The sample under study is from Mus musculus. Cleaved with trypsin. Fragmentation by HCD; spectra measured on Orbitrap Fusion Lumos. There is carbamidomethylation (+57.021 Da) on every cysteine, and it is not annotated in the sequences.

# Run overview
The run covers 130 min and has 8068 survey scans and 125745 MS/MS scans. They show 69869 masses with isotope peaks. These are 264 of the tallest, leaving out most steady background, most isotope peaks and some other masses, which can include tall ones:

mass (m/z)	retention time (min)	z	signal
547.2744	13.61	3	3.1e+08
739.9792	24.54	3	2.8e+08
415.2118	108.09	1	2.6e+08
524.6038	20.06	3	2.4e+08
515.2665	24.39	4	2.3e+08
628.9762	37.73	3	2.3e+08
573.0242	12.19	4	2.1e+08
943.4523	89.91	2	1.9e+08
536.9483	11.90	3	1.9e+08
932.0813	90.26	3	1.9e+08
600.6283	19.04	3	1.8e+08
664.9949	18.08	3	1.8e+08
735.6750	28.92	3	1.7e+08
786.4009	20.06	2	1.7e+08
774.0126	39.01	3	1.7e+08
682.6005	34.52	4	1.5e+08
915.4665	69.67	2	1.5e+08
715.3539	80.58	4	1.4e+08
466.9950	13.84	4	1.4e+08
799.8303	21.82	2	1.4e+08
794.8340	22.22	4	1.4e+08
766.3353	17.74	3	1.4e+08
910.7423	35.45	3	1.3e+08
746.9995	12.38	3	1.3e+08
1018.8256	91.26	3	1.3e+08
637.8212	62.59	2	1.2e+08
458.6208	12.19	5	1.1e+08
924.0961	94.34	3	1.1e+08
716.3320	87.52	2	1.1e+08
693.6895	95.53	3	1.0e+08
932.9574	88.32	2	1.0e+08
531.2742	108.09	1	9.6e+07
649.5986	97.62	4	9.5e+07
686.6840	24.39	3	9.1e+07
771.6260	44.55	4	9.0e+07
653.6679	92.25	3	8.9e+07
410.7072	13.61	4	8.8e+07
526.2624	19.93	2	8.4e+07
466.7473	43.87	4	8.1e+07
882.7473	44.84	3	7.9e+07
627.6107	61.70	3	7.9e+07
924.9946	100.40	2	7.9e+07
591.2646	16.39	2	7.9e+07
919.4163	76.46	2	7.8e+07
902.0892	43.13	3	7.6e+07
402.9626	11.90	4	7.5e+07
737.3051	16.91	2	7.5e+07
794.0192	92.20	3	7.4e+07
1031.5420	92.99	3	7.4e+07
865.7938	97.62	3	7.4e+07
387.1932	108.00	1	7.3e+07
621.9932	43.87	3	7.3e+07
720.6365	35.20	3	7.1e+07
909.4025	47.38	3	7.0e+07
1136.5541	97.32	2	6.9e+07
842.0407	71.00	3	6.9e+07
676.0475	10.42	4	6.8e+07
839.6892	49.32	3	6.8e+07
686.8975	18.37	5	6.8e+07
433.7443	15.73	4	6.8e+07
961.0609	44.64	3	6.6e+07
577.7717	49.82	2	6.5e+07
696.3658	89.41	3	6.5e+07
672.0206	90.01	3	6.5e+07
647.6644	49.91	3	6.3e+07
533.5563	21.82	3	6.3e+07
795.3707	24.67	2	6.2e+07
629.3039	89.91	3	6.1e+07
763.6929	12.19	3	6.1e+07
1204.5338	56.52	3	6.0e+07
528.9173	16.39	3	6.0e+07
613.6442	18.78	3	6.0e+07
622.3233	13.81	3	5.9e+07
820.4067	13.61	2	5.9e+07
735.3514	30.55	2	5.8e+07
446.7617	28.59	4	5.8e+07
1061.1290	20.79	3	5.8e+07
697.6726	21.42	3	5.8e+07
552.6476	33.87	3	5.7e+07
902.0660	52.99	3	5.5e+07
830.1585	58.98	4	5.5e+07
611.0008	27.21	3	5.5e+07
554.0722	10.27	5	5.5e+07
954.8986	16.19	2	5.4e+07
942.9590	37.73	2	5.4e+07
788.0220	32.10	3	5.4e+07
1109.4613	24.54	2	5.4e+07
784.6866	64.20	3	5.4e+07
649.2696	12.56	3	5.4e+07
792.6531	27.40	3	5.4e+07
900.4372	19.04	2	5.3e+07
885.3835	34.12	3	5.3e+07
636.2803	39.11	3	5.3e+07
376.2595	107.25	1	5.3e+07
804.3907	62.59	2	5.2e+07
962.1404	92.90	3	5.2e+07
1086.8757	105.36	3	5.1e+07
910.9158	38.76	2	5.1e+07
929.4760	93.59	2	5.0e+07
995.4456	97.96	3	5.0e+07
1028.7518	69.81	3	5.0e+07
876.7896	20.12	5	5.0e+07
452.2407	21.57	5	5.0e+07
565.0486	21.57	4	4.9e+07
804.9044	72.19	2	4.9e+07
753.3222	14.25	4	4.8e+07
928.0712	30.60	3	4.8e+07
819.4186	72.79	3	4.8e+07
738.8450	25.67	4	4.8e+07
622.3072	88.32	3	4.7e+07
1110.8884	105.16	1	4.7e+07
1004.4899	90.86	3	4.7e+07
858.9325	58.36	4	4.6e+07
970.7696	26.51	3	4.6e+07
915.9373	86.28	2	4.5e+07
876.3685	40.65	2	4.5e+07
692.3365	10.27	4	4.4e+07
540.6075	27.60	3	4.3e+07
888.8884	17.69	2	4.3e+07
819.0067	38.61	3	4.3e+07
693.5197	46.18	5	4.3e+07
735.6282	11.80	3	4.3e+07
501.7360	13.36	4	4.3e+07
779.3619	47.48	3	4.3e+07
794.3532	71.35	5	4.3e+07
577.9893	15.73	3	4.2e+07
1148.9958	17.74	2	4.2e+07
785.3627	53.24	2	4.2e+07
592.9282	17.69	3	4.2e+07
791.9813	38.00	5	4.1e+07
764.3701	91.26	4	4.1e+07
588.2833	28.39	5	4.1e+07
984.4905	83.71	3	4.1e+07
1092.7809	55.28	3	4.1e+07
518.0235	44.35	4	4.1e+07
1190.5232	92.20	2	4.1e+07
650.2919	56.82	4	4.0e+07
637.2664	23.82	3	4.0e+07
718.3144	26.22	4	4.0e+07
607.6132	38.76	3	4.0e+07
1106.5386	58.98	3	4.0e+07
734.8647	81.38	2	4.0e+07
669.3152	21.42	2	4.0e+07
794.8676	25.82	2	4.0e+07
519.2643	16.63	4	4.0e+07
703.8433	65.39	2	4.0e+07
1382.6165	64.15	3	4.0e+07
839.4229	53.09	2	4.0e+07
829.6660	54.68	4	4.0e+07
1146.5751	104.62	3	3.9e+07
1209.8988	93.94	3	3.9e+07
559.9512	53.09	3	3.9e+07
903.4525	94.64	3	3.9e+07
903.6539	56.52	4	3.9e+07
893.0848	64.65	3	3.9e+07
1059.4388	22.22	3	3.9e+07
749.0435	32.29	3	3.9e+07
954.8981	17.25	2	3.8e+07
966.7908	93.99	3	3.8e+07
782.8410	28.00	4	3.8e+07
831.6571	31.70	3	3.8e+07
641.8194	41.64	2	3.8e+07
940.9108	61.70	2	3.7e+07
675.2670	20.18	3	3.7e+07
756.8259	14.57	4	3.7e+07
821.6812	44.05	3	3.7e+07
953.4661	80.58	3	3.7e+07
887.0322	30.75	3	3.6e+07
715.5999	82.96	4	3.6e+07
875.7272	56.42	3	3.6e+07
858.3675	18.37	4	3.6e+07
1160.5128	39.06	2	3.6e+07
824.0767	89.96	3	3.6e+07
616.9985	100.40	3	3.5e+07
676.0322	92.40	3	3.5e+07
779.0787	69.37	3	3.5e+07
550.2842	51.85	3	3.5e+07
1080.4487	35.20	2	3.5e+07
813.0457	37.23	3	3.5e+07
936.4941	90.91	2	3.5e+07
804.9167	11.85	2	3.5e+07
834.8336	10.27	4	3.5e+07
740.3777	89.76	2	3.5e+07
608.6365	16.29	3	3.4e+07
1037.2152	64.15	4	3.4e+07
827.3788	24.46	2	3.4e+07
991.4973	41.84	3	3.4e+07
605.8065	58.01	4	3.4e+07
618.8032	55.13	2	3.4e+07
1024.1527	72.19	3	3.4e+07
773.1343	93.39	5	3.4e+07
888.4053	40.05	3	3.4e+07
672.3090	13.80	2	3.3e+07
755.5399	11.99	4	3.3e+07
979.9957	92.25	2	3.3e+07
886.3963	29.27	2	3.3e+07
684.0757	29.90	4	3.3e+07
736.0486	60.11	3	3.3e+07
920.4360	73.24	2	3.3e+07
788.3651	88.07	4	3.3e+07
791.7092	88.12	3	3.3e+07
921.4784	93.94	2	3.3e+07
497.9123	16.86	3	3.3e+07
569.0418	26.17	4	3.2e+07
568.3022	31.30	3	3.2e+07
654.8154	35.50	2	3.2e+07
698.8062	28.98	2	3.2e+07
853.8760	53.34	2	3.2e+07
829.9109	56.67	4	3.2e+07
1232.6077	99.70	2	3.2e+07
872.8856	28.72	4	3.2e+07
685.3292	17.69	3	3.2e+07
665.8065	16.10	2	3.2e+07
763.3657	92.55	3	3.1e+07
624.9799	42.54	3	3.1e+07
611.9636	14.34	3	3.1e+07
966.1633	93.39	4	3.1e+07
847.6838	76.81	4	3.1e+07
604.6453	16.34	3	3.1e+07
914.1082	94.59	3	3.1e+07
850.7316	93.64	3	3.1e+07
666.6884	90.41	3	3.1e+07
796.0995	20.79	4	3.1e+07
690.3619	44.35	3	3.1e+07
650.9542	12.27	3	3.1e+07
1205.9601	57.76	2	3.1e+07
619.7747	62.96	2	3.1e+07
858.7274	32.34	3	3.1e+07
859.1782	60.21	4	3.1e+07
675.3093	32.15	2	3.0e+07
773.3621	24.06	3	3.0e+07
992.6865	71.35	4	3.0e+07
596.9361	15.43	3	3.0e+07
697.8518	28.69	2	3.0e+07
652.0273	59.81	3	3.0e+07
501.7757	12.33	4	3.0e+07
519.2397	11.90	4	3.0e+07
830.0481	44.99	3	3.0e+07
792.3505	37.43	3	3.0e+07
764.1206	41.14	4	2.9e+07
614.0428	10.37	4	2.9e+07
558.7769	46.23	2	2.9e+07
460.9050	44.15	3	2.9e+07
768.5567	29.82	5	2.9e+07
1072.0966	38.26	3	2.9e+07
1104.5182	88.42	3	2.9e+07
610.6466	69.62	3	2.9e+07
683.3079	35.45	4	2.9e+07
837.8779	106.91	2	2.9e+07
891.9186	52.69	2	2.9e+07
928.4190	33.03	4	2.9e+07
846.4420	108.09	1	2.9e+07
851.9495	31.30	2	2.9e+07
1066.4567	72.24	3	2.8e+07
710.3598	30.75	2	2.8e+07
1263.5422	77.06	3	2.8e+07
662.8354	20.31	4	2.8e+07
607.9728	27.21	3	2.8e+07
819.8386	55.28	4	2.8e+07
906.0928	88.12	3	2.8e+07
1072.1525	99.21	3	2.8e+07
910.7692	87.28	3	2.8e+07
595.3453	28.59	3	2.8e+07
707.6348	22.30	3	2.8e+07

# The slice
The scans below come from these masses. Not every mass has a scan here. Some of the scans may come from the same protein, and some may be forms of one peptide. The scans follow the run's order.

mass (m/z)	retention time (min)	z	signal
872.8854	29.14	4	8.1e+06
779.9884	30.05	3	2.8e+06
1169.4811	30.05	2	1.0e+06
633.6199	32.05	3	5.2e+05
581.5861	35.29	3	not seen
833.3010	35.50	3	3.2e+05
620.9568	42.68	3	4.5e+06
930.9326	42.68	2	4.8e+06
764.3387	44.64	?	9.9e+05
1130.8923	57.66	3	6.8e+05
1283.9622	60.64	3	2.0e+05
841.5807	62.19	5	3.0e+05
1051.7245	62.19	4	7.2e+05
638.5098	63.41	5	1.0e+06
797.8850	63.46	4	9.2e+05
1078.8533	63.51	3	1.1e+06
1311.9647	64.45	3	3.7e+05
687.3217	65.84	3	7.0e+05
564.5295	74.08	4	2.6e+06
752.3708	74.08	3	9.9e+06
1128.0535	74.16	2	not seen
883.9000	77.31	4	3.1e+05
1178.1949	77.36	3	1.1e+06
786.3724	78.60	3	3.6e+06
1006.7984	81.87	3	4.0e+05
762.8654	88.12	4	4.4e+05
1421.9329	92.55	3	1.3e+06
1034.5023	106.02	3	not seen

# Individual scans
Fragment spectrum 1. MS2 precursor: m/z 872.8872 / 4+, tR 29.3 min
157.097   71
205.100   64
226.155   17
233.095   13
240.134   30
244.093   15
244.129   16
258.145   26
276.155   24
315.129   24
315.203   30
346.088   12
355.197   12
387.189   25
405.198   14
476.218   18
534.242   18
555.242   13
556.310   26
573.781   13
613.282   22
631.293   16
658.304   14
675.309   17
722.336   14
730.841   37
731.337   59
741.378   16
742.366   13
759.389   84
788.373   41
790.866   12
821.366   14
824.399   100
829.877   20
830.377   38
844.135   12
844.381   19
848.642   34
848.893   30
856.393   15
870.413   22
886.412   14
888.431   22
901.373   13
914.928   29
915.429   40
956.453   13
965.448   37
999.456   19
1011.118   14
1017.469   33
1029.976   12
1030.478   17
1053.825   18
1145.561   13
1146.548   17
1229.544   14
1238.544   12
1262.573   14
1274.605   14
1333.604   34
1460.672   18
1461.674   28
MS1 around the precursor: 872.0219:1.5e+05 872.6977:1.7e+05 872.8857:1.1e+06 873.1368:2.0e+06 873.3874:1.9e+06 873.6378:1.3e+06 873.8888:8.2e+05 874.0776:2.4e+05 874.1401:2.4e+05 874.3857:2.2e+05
Peptide call: none found

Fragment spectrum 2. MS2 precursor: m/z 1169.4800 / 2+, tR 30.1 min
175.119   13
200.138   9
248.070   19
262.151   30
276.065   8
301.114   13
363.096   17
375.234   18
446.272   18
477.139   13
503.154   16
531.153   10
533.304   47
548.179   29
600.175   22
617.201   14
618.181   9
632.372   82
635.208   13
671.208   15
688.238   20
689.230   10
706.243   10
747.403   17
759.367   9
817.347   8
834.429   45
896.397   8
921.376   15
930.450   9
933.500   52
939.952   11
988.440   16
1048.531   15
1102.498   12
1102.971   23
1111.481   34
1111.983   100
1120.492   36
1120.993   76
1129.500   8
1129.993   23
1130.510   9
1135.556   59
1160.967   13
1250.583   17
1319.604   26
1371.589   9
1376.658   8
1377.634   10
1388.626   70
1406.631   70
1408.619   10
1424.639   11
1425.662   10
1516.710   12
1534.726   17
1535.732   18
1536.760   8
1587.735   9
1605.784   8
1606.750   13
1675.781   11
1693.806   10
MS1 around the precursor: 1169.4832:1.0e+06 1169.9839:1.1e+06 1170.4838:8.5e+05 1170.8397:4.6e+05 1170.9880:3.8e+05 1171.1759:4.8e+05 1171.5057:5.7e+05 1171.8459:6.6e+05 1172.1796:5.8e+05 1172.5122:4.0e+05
Peptide call: SCDNASAKSS[+79.9663]DSDVSDVSAISR (prob. 0.99)
Source protein: Regulating synaptic membrane exocytosis protein 1 (Rims1, Q99NE5)
Fragment annotation: y6+ = 632.372, parent-H3PO4++ 13C = 1120.993, y14-H3PO4+ = 1406.631, y11+ = 1135.556, y9+ = 933.500, y5+ = 533.304, y8+ = 834.429, parent-H3PO4++ = 1120.492, y2+ = 262.151, b5+ = 548.179, y13-H3PO4+ = 1319.604, b7-H2O+ = 688.238, b2+ = 248.070, y15-H3PO4+ 13C = 1535.732, y3+ = 375.234, y4+ = 446.272, y7+ = 747.403, b3+ = 363.096, y12+ = 1250.583, y15-H3PO4+ = 1534.726, y19++ = 988.440, b9+ = 921.376, y10+ = 1048.531, b6-H2O+ = 617.201, y1+ = 175.119, b4+ = 477.139, parent-NH3++ = 1160.967, internal DNA = 301.114, b6+ = 635.208, b5-NH3+ = 531.153, b7+ = 706.243, internal AK = 200.138, b6-NH3+ = 618.181, internal CD = 276.065

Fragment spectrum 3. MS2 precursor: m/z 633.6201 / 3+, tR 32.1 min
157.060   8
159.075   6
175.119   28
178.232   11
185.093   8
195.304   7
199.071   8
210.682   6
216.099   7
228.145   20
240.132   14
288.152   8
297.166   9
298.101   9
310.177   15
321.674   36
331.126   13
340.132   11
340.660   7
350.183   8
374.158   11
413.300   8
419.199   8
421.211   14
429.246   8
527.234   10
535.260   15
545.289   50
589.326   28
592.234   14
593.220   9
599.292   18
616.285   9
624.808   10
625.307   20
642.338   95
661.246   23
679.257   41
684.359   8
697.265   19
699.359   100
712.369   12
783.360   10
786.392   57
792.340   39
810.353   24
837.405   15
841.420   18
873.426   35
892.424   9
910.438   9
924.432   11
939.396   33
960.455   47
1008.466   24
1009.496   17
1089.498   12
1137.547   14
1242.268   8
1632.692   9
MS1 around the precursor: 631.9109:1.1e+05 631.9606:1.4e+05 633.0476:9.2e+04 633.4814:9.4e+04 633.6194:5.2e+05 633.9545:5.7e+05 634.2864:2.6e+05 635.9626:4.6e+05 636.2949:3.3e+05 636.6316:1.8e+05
Peptide call: RAS[+79.9663]QSSLESSSGPPCIR (prob. 0.90); or RASQS[+79.9663]SLESSSGPPCIR (prob. 0.05)
These differ only in where the modification sits.
Source protein: Regulating synaptic membrane exocytosis protein 1 (Rims1, Q99NE5)
Fragment annotation for the leading candidate: y6+ = 699.359, y5+ = 642.338, y7+ = 786.392, y4+ = 545.289, y9+ = 960.455, b6-H2O+ = 679.257, b7-H2O+ = 792.340, y5++ = 321.674, y8+ = 873.426, b8+ = 939.396, y1+ = 175.119, b7+ = 810.353, y5-NH3+ = 625.307, b2+ = 228.145, b6+ = 697.265, b6-H3PO4+ = 599.292, b8-H3PO4+ = 841.420, b8-H3PO4++ = 421.211, y10+ = 1089.498, b7-H3PO4+ = 712.369, b6-H2O++ = 340.132, b3-H3PO4+ = 297.166, y6++ = 350.183, internal QS = 216.099

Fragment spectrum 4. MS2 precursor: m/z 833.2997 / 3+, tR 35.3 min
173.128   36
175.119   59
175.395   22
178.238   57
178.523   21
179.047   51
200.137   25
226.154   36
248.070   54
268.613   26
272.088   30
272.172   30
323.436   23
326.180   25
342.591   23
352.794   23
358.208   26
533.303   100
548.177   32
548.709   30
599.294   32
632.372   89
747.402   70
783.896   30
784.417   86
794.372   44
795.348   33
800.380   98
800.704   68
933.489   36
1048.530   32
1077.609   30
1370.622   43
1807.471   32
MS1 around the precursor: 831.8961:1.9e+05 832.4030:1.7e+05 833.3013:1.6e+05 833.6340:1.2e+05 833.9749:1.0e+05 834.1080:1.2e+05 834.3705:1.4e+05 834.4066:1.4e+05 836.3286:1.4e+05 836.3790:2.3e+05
Peptide call: SCDNAS[+79.9663]AKS[+79.9663]S[+79.9663]DSDVSDVSAISR (prob. 0.30); or SCDNAS[+79.9663]AKS[+79.9663]SDS[+79.9663]DVSDVSAISR (prob. 0.20); or SCDNAS[+79.9663]AKSS[+79.9663]DS[+79.9663]DVSDVSAISR (prob. 0.20); or SCDNASAKS[+79.9663]S[+79.9663]DS[+79.9663]DVSDVSAISR (prob. 0.15); or something else (prob. 0.15)
These differ only in where the modification sits.
Source protein: Regulating synaptic membrane exocytosis protein 1 (Rims1, Q99NE5)
Fragment annotation for the leading candidate: y5+ = 533.303, y6+ = 632.372, y7+ = 747.402, y1+ = 175.119, b2+ = 248.070, y10+ = 1048.530, b5+ = 548.177, y3-NH3+ = 358.208

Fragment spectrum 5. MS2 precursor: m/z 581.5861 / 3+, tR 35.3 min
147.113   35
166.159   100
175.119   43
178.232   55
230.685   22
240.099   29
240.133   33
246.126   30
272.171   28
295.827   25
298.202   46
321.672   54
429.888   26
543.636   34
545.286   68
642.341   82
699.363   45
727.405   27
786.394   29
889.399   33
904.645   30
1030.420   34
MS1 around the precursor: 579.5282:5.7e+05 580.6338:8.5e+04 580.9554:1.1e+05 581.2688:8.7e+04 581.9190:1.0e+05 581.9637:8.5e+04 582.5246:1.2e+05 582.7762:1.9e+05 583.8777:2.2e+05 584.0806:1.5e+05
Peptide call: ASQSSLES[+79.9663]SSGPPCIR (prob. 0.25); or ASQSS[+79.9663]LESSSGPPCIR (prob. 0.15); or ASQS[+79.9663]SLESSSGPPCIR (prob. 0.15); or AS[+79.9663]QSSLESSSGPPCIR (prob. 0.15); or something else (prob. 0.30)
These differ only in where the modification sits.
Source protein: Regulating synaptic membrane exocytosis protein 1 (Rims1, Q99NE5), if the peptide is right
Fragment annotation for the leading candidate: y5+ = 642.341, y4+ = 545.286, y5++ = 321.672, y6+ = 699.363, y1+ = 175.119, y7+ = 786.394

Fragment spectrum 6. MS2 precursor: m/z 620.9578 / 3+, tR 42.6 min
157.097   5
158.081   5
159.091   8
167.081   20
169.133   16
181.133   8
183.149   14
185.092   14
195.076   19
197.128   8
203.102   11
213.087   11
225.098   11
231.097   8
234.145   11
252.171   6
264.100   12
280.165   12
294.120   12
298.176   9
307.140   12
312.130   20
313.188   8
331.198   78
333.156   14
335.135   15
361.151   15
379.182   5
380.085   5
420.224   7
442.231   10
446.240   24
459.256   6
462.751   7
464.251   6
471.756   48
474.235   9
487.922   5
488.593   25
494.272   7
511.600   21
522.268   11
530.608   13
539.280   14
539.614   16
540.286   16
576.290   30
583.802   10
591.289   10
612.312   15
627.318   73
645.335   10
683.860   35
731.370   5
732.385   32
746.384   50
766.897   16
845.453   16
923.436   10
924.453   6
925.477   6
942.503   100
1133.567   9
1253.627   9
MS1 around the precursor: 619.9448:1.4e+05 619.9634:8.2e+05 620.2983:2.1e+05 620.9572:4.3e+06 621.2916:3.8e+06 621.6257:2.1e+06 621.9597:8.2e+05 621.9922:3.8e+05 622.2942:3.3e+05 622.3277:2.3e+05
Peptide call: ETS[+79.9663]PISSHPVTWQPSK (prob. 0.99)
Source protein: Regulating synaptic membrane exocytosis protein 1 (Rims1, Q99NE5)
Fragment annotation: y8+ = 942.503, y3+ = 331.198, y11++ = 627.318, y6+ = 746.384, y8++ = 471.756, y12++ = 683.860, y13++ = 732.385, y13+++ = 488.593, internal SSH = 312.130, internal PS-H2O = 167.081, y9++ = 540.286, y14-H3PO4++ = 766.897, y7+ = 845.453, internal PV-CO = 169.133, internal PVTWQ = 612.312, internal PS = 185.092, internal PIS-H2O = 280.165, internal SSH-H2O = 294.120, a2+ = 203.102, internal PISSH = 522.268, b2-H2O+ = 213.087, internal SH = 225.098, y2+ = 234.145, y5+ = 645.335, y4-NH3+ = 442.231, y10++ = 583.802, y11+ = 1253.627, internal PIS = 298.176, b2+ = 231.097, internal PV = 197.128, y3-H2O+ = 313.188, imm. W = 159.091, y8-H2O++ = 462.751, y4+ = 459.256, y8-NH3+ = 925.477, y3-H2O++ = 157.097, b3-H2O+ = 380.085

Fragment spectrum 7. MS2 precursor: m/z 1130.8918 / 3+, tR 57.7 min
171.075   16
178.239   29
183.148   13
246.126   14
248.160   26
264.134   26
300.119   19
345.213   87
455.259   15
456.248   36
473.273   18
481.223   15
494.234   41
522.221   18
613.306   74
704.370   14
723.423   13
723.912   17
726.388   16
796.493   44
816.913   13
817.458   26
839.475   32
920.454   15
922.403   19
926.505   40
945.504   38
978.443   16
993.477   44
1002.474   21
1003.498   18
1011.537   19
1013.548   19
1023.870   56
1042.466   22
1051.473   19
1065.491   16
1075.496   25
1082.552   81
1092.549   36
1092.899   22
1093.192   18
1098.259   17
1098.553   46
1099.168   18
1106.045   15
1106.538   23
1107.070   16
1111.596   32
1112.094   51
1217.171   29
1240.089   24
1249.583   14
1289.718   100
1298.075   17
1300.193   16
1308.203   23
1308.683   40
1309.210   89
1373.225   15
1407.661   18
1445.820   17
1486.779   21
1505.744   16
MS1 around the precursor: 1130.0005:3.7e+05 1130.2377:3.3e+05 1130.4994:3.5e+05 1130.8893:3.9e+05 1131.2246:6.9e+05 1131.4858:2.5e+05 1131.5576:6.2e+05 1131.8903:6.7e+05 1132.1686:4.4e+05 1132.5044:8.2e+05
Peptide call: RGAAAADLLSSS[+79.9663]PESQHGGTQPPGGGQPLLQPTK (prob. 0.80); or RGAAAADLLSS[+79.9663]SPESQHGGTQPPGGGQPLLQPTK (prob. 0.10); or something else (prob. 0.10)
These differ only in where the modification sits.
Source protein: Tyrosine-protein phosphatase non-receptor type 23 (Ptpn23, Q6PB44)
Fragment annotation for the leading candidate: y13+ = 1289.718, y3+ = 345.213, b12-H3PO4+ = 1082.552, b7+ = 613.306, y7+ = 796.493, internal PPGGGQ = 494.234, b10+ = 926.505, y4-NH3+ = 456.248, b9+ = 839.475, y2+ = 248.160, b21-H2O++ = 1042.466, b21-H3PO4++ = 1002.474, b21++ = 1051.473, b11+ = 1013.548, y4+ = 473.273, b27++ = 1298.075, b20-H2O++ = 978.443, b8+ = 726.388, y4-H2O+ = 455.259

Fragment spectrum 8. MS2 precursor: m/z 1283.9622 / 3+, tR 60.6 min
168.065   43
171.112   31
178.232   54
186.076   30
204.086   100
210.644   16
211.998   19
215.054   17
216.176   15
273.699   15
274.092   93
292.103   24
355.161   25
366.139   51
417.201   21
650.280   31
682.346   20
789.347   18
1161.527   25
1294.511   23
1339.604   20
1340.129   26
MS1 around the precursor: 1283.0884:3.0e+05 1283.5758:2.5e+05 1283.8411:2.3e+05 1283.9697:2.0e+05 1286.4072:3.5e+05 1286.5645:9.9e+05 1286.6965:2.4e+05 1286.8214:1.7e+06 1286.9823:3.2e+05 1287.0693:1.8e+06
Peptide call: no peptide assigned

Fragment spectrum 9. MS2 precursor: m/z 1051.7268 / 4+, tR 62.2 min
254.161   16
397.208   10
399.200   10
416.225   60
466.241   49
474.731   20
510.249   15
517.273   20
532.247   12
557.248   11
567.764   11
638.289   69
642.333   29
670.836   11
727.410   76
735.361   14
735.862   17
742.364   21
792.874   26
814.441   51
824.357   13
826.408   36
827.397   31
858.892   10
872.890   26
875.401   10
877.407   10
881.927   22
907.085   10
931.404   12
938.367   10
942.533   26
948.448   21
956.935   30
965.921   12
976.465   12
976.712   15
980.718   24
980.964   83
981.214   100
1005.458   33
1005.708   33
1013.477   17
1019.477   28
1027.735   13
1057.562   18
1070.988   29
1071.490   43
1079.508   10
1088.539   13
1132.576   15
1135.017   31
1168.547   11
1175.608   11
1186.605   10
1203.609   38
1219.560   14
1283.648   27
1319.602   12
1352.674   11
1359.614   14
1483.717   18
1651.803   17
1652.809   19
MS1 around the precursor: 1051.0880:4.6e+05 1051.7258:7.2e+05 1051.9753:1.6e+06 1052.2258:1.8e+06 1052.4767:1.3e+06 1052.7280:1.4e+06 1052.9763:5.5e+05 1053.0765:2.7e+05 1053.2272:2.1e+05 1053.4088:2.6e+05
Peptide call: ADPRPN[+0.9840]GDPAAAALAHEDCPAIDQPAMS[+79.9663]PEDKSPITPGSR (prob. 0.90)
Source protein: Voltage-gated potassium channel KCNC3 (Kcnc3, Q63959)
Fragment annotation: y7+ = 727.410, internal PRPN[+0.9840]GD = 638.289, y4+ = 416.225, y8+ = 814.441, internal DPRP = 466.241, y30+++ = 1071.490, y16-H3PO4++ = 826.408, y12++ = 642.333, y12+ = 1283.648, y9+ = 942.533, y14-H3PO4++ = 742.364, y5+ = 517.273, y16-H3PO4+ 13C = 1652.809, y14-H3PO4+ = 1483.717, y10+ = 1057.562, y16-H3PO4+ = 1651.803, internal PR = 254.161, y21-H3PO4++ = 1088.539, b8+ = 824.357, b19++ = 965.921, b11++ = 532.247, b12++ = 567.764, y22-H3PO4++ = 1168.547, y13-H3PO4+ = 1352.674, y11+ = 1186.605, y4-NH3+ = 399.200, internal PAID = 397.208, y16++ = 875.401

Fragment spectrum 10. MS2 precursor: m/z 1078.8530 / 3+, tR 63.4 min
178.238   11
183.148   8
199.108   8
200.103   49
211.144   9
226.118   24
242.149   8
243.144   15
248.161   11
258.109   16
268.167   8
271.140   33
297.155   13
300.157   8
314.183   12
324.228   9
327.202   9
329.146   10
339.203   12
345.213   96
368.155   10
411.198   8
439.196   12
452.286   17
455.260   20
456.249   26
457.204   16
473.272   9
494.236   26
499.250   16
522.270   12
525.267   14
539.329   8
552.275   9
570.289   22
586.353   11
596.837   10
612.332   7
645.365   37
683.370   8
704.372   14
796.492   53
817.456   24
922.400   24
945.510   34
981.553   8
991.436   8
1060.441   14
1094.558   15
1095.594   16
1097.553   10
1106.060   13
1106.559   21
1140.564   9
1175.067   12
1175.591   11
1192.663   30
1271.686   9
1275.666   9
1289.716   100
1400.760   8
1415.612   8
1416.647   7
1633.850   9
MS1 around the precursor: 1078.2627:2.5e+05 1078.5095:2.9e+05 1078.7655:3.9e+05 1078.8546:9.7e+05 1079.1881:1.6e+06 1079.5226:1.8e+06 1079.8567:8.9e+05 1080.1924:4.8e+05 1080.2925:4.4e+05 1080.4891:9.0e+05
Peptide call: GAAAADLLSSS[+79.9663]PESQHGGTQPPGGGQPLLQPTK (prob. 0.75); or GAAAADLLSS[+79.9663]SPESQHGGTQPPGGGQPLLQPTK (prob. 0.05); or GAAAADLLS[+79.9663]SSPESQHGGTQPPGGGQPLLQPTK (prob. 0.05)
These differ only in where the modification sits.
Source protein: Tyrosine-protein phosphatase non-receptor type 23 (Ptpn23, Q6PB44)
Fragment annotation for the leading candidate: y13+ = 1289.716, y3+ = 345.213, y7+ = 796.492, b3+ = 200.103, y13++ = 645.365, b4+ = 271.140, y12+ = 1192.663, internal PPGGGQ = 494.236, y4-NH3+ = 456.249, internal QP = 226.118, b7+ = 570.289, y22++ 13C = 1106.559, y4-H2O+ = 455.260, internal QPLL = 452.286, internal AAD = 258.109, b6+ = 457.204, a4+ = 243.144, y22++ = 1106.060, internal QPL = 339.203, b6-H2O+ = 439.196, y2+ = 248.161, y5+ = 586.353, internal AAAD = 329.146, y22-NH3++ = 1097.553, y12++ = 596.837, y23-H3PO4++ = 1140.564, y4+ = 473.272, internal PL = 211.144, y3-H2O+ = 327.202, internal PLL = 324.228, b7-H2O+ = 552.275, b8+ = 683.370, internal LQ = 242.149, internal ADL = 300.157, internal PL-CO = 183.148, y14-NH3+ = 1400.760, internal PT = 199.108

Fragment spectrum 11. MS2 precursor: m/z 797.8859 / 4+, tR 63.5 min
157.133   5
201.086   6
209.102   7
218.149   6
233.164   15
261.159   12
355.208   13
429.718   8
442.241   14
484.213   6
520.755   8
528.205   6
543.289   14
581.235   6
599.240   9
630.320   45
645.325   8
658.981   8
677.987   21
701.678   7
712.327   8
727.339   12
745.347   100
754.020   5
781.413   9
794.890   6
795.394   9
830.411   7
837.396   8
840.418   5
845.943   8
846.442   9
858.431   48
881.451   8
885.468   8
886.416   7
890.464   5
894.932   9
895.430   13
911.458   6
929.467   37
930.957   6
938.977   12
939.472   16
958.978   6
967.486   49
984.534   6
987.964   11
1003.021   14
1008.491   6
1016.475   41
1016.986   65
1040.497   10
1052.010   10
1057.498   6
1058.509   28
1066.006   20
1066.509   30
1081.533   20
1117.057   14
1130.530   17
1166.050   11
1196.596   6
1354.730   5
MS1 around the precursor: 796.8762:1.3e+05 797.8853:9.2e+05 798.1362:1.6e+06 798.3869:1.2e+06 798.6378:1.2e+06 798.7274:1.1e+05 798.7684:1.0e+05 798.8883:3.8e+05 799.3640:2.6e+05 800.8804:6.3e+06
Peptide call: FLVHRYS[+79.9663]VLQQHAEADGVEALDSTSHAK (prob. 0.99)
Source protein: Sortilin (Sort1, Q6PHU5)
Fragment annotation: y7+ = 745.347, b17-H3PO4++ = 967.486, y8+ = 858.431, y6+ = 630.320, b17++ = 1016.475, y9+ = 929.467, b18++ 13C = 1066.509, y10+ = 1058.509, b17+++ = 677.987, b18++ = 1066.006, b19-H3PO4++ = 1081.533, b19++ = 1130.530, b16-H3PO4++ 13C = 939.472, a2+ = 233.164, b20-H3PO4++ = 1117.057, y4+ = 442.241, y5+ = 543.289, b14++ 13C = 895.430, y3+ = 355.208, y7-H2O+ = 727.339, b2+ = 261.159, b16-H3PO4++ = 938.977, b20++ = 1166.050, b16++ = 987.964, y10-H2O+ = 1040.497, b12++ 13C = 795.394, b14-H3PO4++ 13C = 846.442, b14++ = 894.932, y8++ = 429.718, b14-H3PO4++ = 845.943, b7-H3PO4+ = 885.468, y10-H2O++ = 520.755, b16+++ = 658.981, b13++ = 830.411, internal HA = 209.102, b14-NH3++ = 886.416, b8-H3PO4+ = 984.534, b12++ = 794.890, internal AE = 201.086, y9-H2O+ = 911.458, y2+ = 218.149, b18-NH3++ = 1057.498, y12-H2O+ = 1196.596, y8-H2O+ = 840.418, b19+++ = 754.020

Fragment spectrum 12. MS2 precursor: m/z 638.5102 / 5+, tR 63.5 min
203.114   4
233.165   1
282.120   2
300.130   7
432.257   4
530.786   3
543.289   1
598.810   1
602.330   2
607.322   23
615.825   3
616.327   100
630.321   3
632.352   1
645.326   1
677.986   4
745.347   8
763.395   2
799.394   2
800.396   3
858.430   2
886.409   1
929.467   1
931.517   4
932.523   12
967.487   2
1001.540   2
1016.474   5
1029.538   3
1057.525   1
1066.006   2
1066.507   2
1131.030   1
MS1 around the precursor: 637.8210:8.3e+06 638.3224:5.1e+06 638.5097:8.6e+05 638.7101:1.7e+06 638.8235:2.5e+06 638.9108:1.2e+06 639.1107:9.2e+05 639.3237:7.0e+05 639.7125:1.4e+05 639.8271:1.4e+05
The same neutral mass as scan 11, in a different charge state and at about the same time. Shared peaks include scan 11's b17++, b17+++, b18++, y5+, y6+, y7+, y8+ and y9+.
Peptide call: FLVHRYS[+79.9663]VLQQHAEADGVEALDSTSHAK (prob. 0.70); or FLVHRY[+79.9663]SVLQQHAEADGVEALDSTSHAK (prob. 0.20)
These differ only in where the modification sits.
Source protein: Sortilin (Sort1, Q6PHU5)
Fragment annotation for the leading candidate: y7+ = 745.347, b17++ = 1016.474, b17+++ = 677.986, y6+ = 630.321, b17-H3PO4++ = 967.487, y8+ = 858.430, b18++ 13C = 1066.507, b18++ = 1066.006, a2+ = 233.165, y9+ = 929.467, y5+ = 543.289

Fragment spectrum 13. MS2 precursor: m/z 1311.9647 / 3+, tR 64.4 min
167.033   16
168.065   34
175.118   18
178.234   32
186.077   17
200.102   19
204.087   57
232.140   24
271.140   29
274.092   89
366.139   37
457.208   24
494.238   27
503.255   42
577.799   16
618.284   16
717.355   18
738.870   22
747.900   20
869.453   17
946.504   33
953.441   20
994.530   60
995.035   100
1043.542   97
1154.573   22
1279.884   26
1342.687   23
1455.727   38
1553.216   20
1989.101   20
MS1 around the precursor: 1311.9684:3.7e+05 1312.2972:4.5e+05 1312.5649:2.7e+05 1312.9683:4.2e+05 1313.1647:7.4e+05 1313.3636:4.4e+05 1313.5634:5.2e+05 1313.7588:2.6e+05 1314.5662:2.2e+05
Peptide call: GAAAADLLSSS[+79.9663]PESQHGGTQPPGGGQPLLQPTKVDAAEGR via the M+1 peak (prob. 0.25); or GAAAADLLS[+79.9663]SSPESQ[+0.9840]HGGTQPPGGGQPLLQPTKVDAAEGR (prob. 0.15); or GAAAADLLS[+79.9663]SSPESQHGGTQ[+0.9840]PPGGGQPLLQPTKVDAAEGR (prob. 0.10); or GAAAADLLS[+79.9663]SSPESQHGGTQPPGGGQPLLQPTKVDAAEGR via the M+1 peak (prob. 0.10); or something else (prob. 0.40)
Source protein: Tyrosine-protein phosphatase non-receptor type 23 (Ptpn23, Q6PB44), if the peptide is right
Fragment annotation for the leading candidate: y20++ 13C = 995.035, y10+ = 1043.542, y20++ = 994.530, y5+ = 503.255, y9+ = 946.504, b4+ = 271.140, internal PPGGGQ = 494.238, y2+ = 232.140, b6+ = 457.208, y11-NH3+ = 1154.573, b3+ = 200.102, y7+ = 717.355, y1+ = 175.118, y6+ = 618.284, y11-NH3++ = 577.799

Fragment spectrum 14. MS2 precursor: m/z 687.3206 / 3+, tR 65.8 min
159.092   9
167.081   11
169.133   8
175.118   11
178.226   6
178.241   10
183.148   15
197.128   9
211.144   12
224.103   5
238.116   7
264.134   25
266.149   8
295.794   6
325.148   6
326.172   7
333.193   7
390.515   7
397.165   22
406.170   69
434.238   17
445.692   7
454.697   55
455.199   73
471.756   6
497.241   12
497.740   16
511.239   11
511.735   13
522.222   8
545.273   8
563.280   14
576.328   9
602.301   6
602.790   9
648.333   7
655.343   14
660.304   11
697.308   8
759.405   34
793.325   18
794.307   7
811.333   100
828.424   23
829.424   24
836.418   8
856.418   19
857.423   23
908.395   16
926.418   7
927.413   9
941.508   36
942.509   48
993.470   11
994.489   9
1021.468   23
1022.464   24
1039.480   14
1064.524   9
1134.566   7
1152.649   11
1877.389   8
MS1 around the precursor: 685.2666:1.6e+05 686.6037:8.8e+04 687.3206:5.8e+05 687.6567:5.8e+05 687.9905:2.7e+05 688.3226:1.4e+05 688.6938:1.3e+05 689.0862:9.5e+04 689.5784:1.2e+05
Peptide call: HRGSEEDPLLS[+79.9663]PVETWK (prob. 0.99)
Source protein: Rho GTPase-activating protein 5 (Arhgap5, P97393)
Fragment annotation: b7+ = 811.333, y7-NH3++ = 455.199, b7++ = 406.170, b8++ = 454.697, y8-H3PO4+ = 941.508, y6+ = 759.405, y7-H3PO4+ 13C = 829.424, y8-NH3+ = 1022.464, b9+ = 1021.468, y7-H3PO4+ = 828.424, b7-H2O++ = 397.165, b7-H2O+ = 793.325, y3+ = 434.238, b8+ = 908.395, internal PL-CO = 183.148, y4+ = 563.280, y8+ = 1039.480, y8-NH3++ = 511.735, internal PL = 211.144, a9+ = 993.470, b9++ = 511.239, y10-H3PO4++ = 576.328, imm. W = 159.092, internal PV = 197.128, internal PV-CO = 169.133, y4-H2O+ = 545.273, b10+ = 1134.566, internal DPL = 326.172, b7-NH3+ = 794.307, b8-H2O++ = 445.692, y2+ = 333.193, b11-H3PO4++ = 602.301

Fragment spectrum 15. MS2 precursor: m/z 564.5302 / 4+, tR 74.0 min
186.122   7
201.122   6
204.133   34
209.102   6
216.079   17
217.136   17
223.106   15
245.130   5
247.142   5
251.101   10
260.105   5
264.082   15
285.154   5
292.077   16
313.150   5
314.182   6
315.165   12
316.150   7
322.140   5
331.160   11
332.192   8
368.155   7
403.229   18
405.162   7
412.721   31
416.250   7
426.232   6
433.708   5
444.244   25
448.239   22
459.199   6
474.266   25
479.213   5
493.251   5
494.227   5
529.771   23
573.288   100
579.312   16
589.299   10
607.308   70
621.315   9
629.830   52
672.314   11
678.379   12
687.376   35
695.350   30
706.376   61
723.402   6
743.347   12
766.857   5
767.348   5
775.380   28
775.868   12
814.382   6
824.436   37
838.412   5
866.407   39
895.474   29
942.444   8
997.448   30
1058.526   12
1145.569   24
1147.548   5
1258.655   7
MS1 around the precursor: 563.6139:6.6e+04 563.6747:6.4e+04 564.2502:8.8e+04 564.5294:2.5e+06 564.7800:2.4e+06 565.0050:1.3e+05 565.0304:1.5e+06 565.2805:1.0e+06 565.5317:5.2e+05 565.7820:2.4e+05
Peptide call: KSDIYVCMISYAHNVAAQGK (prob. 0.99)
Source protein: Rab GDP dissociation inhibitor alpha (Gdi1, P50396)
Fragment annotation: y11++ = 573.288, b5+ = 607.308, b6+ = 706.376, y12++ = 629.830, b7+ = 866.407, y8+ = 824.436, y7+ = 687.376, y2+ = 204.133, y8++ = 412.721, b8+ = 997.448, y13++ = 695.350, y9+ = 895.474, b4+ = 444.244, y5+ = 474.266, y11+ = 1145.569, y10++ = 529.771, y9++ = 448.239, y4+ = 403.229, internal MI-CO = 217.136, a5+ = 579.312, internal CM = 292.077, internal SY-CO = 223.106, internal CM-CO = 264.082, y3-NH3+ = 315.165, a6+ = 678.379, y10+ = 1058.526, b3+ = 331.160, internal SY = 251.101, b5-H2O+ = 589.299, y12-NH3++ = 621.315, y3+ = 332.192, y12+ = 1258.655, internal CMI = 405.162, y2-H2O+ = 186.122, internal SDI = 316.150, a4+ = 416.250, internal AH = 209.102, internal SYAH = 459.199, y3-H2O+ = 314.182, b4-H2O+ = 426.232, internal IS = 201.122, internal NVA = 285.154, b3-H2O+ = 313.150, y14-NH3++ = 766.857, internal VC = 260.105, internal MI = 245.130, internal SDIY = 479.213, a7+ = 838.412, internal SYA = 322.140, b7++ = 433.708

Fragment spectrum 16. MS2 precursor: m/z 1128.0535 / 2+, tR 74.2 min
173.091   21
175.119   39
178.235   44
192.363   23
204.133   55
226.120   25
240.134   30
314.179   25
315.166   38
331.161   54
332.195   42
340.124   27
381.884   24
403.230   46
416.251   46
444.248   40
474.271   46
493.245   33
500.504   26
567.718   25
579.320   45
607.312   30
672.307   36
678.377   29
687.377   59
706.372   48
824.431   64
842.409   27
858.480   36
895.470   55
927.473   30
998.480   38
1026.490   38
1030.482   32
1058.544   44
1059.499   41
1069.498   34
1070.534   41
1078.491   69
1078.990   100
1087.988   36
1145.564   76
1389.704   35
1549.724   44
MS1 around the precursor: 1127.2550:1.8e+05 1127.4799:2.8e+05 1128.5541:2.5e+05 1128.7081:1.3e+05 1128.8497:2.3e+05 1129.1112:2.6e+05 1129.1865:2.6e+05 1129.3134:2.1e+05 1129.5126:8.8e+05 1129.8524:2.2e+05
Same neutral mass as scan 15, in a different charge state and at about the same time. The peaks in common include scan 15's y3+, y4+, y5+, y7+, y8+, y9+, y10+ and y11+.
Peptide call: KSDIYVCMISYAHNVAAQGK (prob. 0.99)
Source protein: Rab GDP dissociation inhibitor alpha (Gdi1, P50396)
Fragment annotation: y11+ = 1145.564, y8+ = 824.431, y7+ = 687.377, y9+ = 895.470, y2+ = 204.133, b3+ = 331.161, b6+ = 706.372, y4+ = 403.230, a4+ = 416.251, y5+ = 474.271, y14+ = 1549.724, y10+ = 1058.544, y3+ = 332.195, b4+ = 444.248, y3-NH3+ = 315.166, b18++ = 1026.490, b11-NH3++ = 672.307, y13+ = 1389.704, b5+ = 607.312

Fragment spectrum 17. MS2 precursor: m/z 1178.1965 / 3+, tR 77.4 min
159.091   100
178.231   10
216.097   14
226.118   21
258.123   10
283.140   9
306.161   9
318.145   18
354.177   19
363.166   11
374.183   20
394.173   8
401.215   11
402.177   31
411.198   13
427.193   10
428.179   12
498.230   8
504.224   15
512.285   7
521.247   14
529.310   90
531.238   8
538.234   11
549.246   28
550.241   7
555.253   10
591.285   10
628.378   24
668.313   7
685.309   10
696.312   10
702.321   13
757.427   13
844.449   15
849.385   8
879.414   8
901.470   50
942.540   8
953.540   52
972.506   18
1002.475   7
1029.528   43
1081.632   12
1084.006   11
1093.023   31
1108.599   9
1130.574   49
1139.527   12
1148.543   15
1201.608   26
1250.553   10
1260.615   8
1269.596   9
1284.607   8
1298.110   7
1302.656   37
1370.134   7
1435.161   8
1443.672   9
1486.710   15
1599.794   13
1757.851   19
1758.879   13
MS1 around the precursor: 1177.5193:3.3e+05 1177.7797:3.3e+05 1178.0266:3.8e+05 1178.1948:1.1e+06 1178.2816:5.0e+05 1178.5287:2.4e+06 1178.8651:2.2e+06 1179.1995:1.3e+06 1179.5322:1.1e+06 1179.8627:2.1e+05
Peptide call: SGAWFFGSGPQQPSQDGTLS[+79.9663]DTATGAGSEVPREK (prob. 0.95)
Source protein: Regulating synaptic membrane exocytosis protein 1 (Rims1, Q99NE5)
Fragment annotation: imm. W = 159.091, y4+ = 529.310, y8+ = 901.470, y11+ = 1130.574, y10+ = 1029.528, y13+ = 1302.656, b4+ = 402.177, y22-H3PO4++ = 1093.023, b5+ = 549.246, y12+ = 1201.608, y5+ = 628.378, internal PQ = 226.118, a4+ = 374.183, internal PQQ = 354.177, y18-H3PO4+ = 1757.851, y9+ = 972.506, y15-H3PO4+ = 1486.710, y7+ = 844.449, a5+ = 521.247, b3+ = 216.097, internal GPQQ = 411.198, y6+ = 757.427, y16-H3PO4+ = 1599.794, internal PSQD = 428.179, internal AW = 258.123, b6+ = 696.312, b12+ = 1250.553, y29-H3PO4++ = 1443.672, y25-H3PO4++ = 1269.596, internal GPQ = 283.140, b5-H2O+ = 531.238, y16++ = 849.385, y28-H3PO4++ = 1370.134, y26-H3PO4++ = 1298.110, a6+ = 668.313, y4-NH3+ = 512.285

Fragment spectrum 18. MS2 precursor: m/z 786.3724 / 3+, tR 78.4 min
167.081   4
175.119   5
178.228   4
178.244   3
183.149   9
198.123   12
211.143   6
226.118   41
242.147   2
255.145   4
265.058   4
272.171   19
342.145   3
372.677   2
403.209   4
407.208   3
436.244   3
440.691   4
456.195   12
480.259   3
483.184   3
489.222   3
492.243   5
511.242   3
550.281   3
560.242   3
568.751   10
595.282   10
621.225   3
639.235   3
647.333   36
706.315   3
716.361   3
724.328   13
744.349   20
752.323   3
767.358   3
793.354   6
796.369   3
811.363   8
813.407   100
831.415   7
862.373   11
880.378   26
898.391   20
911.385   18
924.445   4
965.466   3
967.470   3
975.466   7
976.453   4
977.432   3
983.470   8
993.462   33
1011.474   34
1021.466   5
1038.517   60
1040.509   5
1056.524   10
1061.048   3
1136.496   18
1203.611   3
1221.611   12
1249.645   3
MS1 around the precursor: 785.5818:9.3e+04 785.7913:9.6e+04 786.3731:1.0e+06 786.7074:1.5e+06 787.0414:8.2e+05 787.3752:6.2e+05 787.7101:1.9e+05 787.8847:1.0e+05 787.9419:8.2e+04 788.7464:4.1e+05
Peptide call: LQTHDESSLPLPQPS[+79.9663]PFMPR (prob. 0.99)
Source protein: Regulating synaptic membrane exocytosis protein 1 (Rims1, Q99NE5)
Fragment annotation: y7-H3PO4+ = 813.407, y9-H3PO4+ = 1038.517, internal PQ = 226.118, y5+ = 647.333, b9+ = 1011.474, b9-H2O+ = 993.462, b8-H2O+ = 880.378, b8+ = 898.391, y2+ = 272.171, y7+ = 911.385, y9+ = 1136.496, b6+ = 724.328, b11+ = 1221.611, internal PQ-CO = 198.123, y7++ = 456.195, y9++ = 568.751, b5+ = 595.282, internal LP-CO = 183.149, b7+ = 811.363, b7-H2O+ = 793.354, internal LP = 211.143, y1+ = 175.119, y2-NH3+ = 255.145, y3+ = 403.209, internal PS[+79.9663] = 265.058, b8-H2O++ = 440.691, y6-H3PO4+ = 716.361, y7-H3PO4++ = 407.208, y9-NH3++ = 560.242, b4+ = 480.259, b6-H2O+ = 706.315, internal THDE = 483.184, y4+ = 550.281, b11-H2O+ = 1203.611, b2+ = 242.147

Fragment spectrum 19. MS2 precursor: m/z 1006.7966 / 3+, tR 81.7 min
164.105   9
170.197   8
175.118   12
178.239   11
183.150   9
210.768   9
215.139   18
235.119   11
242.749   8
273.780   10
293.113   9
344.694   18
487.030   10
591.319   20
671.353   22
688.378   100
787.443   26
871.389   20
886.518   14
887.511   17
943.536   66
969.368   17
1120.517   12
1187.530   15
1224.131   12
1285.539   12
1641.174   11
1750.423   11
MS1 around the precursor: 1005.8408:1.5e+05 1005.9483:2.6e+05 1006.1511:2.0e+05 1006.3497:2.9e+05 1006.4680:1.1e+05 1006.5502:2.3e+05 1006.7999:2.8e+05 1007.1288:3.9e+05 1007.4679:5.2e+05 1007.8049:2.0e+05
Peptide call: SQRIS[+79.9663]DSDISDYEVDDGIGVVPPVGYR (prob. 0.40); or S[+79.9663]QRISDSDISDYEVDDGIGVVPPVGYR (prob. 0.25); or SQRISDS[+79.9663]DISDYEVDDGIGVVPPVGYR (prob. 0.20)
These differ only in where the modification sits.
Source protein: Regulating synaptic membrane exocytosis protein 1 (Rims1, Q99NE5)
Fragment annotation for the leading candidate: y6+ = 688.378, y9+ = 943.536, y7+ = 787.443, y6-NH3+ = 671.353, y5+ = 591.319, b8-H3PO4+ = 871.389, y6++ = 344.694, b8+ = 969.368, y8+ = 886.518, y1+ = 175.118, internal YE = 293.113

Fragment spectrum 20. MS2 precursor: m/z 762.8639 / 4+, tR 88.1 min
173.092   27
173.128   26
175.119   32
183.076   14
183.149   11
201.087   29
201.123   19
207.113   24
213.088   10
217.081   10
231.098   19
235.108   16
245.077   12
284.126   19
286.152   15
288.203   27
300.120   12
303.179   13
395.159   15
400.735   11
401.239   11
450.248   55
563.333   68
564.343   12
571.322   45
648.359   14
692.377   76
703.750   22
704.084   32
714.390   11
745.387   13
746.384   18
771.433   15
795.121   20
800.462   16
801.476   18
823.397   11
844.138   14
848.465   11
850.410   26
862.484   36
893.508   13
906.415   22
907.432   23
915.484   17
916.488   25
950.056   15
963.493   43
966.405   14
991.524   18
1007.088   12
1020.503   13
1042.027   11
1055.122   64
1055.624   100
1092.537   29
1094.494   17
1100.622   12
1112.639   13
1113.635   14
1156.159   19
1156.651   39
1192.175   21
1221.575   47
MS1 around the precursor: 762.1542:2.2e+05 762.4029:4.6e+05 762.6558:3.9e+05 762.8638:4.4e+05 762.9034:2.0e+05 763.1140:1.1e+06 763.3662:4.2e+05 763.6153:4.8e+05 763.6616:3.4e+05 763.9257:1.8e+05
Peptide call: SLSSS[+79.9663]PQAQPPRPAELSDEEVAELFQR (prob. 0.50); or SLS[+79.9663]SSPQAQPPRPAELSDEEVAELFQR (prob. 0.20); or SLSS[+79.9663]SPQAQPPRPAELSDEEVAELFQR (prob. 0.15); or something else (prob. 0.15)
These differ only in where the modification sits.
Source protein: GRIP1-associated protein 1 (Gripap1, Q8VD04)
Fragment annotation for the leading candidate: y5+ = 692.377, y4+ = 563.333, y3+ = 450.248, y7+ = 862.484, y1+ = 175.119, a2+ = 173.128, b17++ = 907.432, b2+ = 201.123, y6-NH3+ = 746.384, y8+ = 991.524, y2-NH3+ = 286.152, b9+ = 966.405, y2+ = 303.179, y18++ = 1042.027

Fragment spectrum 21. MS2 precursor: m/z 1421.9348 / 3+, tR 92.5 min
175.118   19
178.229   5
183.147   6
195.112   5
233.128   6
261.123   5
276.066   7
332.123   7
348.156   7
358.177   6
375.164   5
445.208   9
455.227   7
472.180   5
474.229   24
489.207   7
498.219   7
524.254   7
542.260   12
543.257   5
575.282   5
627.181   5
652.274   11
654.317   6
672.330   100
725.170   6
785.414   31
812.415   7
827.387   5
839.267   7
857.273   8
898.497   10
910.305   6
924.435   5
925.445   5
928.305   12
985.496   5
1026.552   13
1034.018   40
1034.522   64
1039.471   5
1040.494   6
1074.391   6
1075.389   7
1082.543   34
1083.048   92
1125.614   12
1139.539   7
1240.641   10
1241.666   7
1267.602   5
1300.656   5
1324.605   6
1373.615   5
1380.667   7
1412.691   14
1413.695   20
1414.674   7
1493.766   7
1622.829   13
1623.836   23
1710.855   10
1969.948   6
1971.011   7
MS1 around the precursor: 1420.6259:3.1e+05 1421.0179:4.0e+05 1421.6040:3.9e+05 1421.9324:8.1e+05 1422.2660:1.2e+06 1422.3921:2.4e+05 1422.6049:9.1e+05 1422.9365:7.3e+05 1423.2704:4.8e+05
Peptide call: DCFPYNNYPDS[+79.9663]DDDTEAPPPYSPIGDDVQLLPTPSDR via the M+1 peak (prob. 0.55); or DCFPYNNYPDSDDDT[+79.9663]EAPPPYSPIGDDVQLLPTPSDR via the M+1 peak (prob. 0.25); or something else (prob. 0.20)
These differ only in where the modification sits.
Source protein: Rho GTPase-activating protein 5 (Arhgap5, P97393), if the peptide is right
Fragment annotation for the leading candidate: y6+ = 672.330, y20++ 13C = 1083.048, y19++ 13C = 1034.522, y19++ = 1034.018, y20++ = 1082.543, y7+ = 785.414, y4+ = 474.229, y15+ 13C = 1623.836, y13+ 13C = 1413.695, y1+ = 175.118, y13+ = 1412.691, y9+ = 1026.552, y15+ = 1622.829, internal PPPYS = 542.260, y10+ = 1125.614, internal PYNNY = 652.274, y11+ = 1240.641, y8+ = 898.497, internal PPYS = 445.208, b8+ 13C = 1075.389, internal PYNN = 489.207, internal PPPY = 455.227, internal PIGDD = 498.219, internal PYS = 348.156, b2+ = 276.066, y6-H2O+ = 654.317, internal PY-CO = 233.128, y18+ = 1969.948, b8+ = 1074.391, internal PPY = 358.177, internal PY = 261.123, internal PP = 195.112, y5+ = 575.282, y18++ = 985.496, internal PYN = 375.164

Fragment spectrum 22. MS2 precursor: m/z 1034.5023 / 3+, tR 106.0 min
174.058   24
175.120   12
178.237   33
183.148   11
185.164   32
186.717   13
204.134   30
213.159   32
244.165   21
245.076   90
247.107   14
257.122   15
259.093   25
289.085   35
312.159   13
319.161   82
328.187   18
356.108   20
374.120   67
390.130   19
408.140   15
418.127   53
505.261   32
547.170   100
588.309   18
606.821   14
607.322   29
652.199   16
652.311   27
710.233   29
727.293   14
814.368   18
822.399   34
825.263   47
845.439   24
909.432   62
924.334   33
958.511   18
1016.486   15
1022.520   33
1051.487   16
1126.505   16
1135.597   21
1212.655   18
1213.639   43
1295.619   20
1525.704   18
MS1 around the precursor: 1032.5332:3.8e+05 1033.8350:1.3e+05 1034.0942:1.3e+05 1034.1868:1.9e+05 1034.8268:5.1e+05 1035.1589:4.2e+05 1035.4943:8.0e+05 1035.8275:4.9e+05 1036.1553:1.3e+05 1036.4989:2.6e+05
Peptide call: [+42.0106]-MDEEYDVIVLGTGLTECILSGIM[+15.9949]SVNGK (prob. 0.90)
Source protein: Rab GDP dissociation inhibitor alpha (Gdi1, P50396)
Fragment annotation: b4+ = 547.170, internal DEE = 374.120, b3+ = 418.127, b6+ = 825.263, b2+ = 289.085, b7+ = 924.334, y2+ = 204.134, b5+ = 710.233, b1+ = 174.058, internal DEE-H2O = 356.108, a3+ = 390.130, internal DVI = 328.187, internal EYD = 408.140

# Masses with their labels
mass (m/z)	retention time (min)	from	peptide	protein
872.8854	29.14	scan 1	unassigned	-
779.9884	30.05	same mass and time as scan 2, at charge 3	SCDNASAKSS[+79.9663]DSDVSDVSAISR	Rims1
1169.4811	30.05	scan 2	SCDNASAKSS[+79.9663]DSDVSDVSAISR	Rims1
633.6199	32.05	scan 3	RAS[+79.9663]QSSLESSSGPPCIR (site uncertain)	Rims1
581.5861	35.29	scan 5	ASQSSLES[+79.9663]SSGPPCIR (only a guess)	Rims1, if the peptide is right
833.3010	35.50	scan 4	SCDNAS[+79.9663]AKS[+79.9663]S[+79.9663]DSDVSDVSAISR (site uncertain)	Rims1
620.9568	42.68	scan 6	ETS[+79.9663]PISSHPVTWQPSK	Rims1
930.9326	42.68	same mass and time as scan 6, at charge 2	ETS[+79.9663]PISSHPVTWQPSK	Rims1
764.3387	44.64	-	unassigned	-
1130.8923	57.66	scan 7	RGAAAADLLSSS[+79.9663]PESQHGGTQPPGGGQPLLQPTK (site uncertain)	Ptpn23
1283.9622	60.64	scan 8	unassigned	-
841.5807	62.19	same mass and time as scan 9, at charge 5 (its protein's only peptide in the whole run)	ADPRPN[+0.9840]GDPAAAALAHEDCPAIDQPAMS[+79.9663]PEDKSPITPGSR	Kcnc3 (rests on one peptide)
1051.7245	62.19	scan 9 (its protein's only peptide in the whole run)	ADPRPN[+0.9840]GDPAAAALAHEDCPAIDQPAMS[+79.9663]PEDKSPITPGSR	Kcnc3 (rests on one peptide)
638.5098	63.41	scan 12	FLVHRYS[+79.9663]VLQQHAEADGVEALDSTSHAK (site uncertain)	Sort1
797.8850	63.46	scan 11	FLVHRYS[+79.9663]VLQQHAEADGVEALDSTSHAK	Sort1
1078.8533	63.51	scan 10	GAAAADLLSSS[+79.9663]PESQHGGTQPPGGGQPLLQPTK (site uncertain)	Ptpn23
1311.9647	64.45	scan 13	GAAAADLLSSS[+79.9663]PESQHGGTQPPGGGQPLLQPTKVDAAEGR via the M+1 peak (only a guess)	Ptpn23, if the peptide is right
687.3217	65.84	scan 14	HRGSEEDPLLS[+79.9663]PVETWK	Arhgap5
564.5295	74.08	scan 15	KSDIYVCMISYAHNVAAQGK	Gdi1
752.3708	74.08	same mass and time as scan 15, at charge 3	KSDIYVCMISYAHNVAAQGK	Gdi1
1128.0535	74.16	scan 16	KSDIYVCMISYAHNVAAQGK	Gdi1
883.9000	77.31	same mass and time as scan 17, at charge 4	SGAWFFGSGPQQPSQDGTLS[+79.9663]DTATGAGSEVPREK	Rims1
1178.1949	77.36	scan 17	SGAWFFGSGPQQPSQDGTLS[+79.9663]DTATGAGSEVPREK	Rims1
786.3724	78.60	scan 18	LQTHDESSLPLPQPS[+79.9663]PFMPR	Rims1
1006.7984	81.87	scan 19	SQRIS[+79.9663]DSDISDYEVDDGIGVVPPVGYR (site uncertain)	Rims1
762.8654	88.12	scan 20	SLSSS[+79.9663]PQAQPPRPAELSDEEVAELFQR (site uncertain)	Gripap1
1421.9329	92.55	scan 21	DCFPYNNYPDS[+79.9663]DDDTEAPPPYSPIGDDVQLLPTPSDR via the M+1 peak (uncertain)	Arhgap5, if the peptide is right
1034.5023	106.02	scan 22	[+42.0106]-MDEEYDVIVLGTGLTECILSGIM[+15.9949]SVNGK	Gdi1

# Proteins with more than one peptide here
- Scans 2, 3, 4, 6, 17, 18 and 19: 6 peptides of Regulating synaptic membrane exocytosis protein 1 (Rims1, Q99NE5). These scans cover residues 198-231, 411-426, 702-721, 736-762, 1102-1123 and 1446-1462 of its 1463 residues. Scan 5 may belong here too.
- Scans 7 and 10: 2 peptides of Tyrosine-protein phosphatase non-receptor type 23 (Ptpn23, Q6PB44). These scans cover residues 1168-1201 of its 1692 residues. Scan 13 may belong here too.
- Scans 15, 16 and 22: 2 peptides of Rab GDP dissociation inhibitor alpha (Gdi1, P50396). These scans cover residues 1-28 and 329-348 of its 447 residues.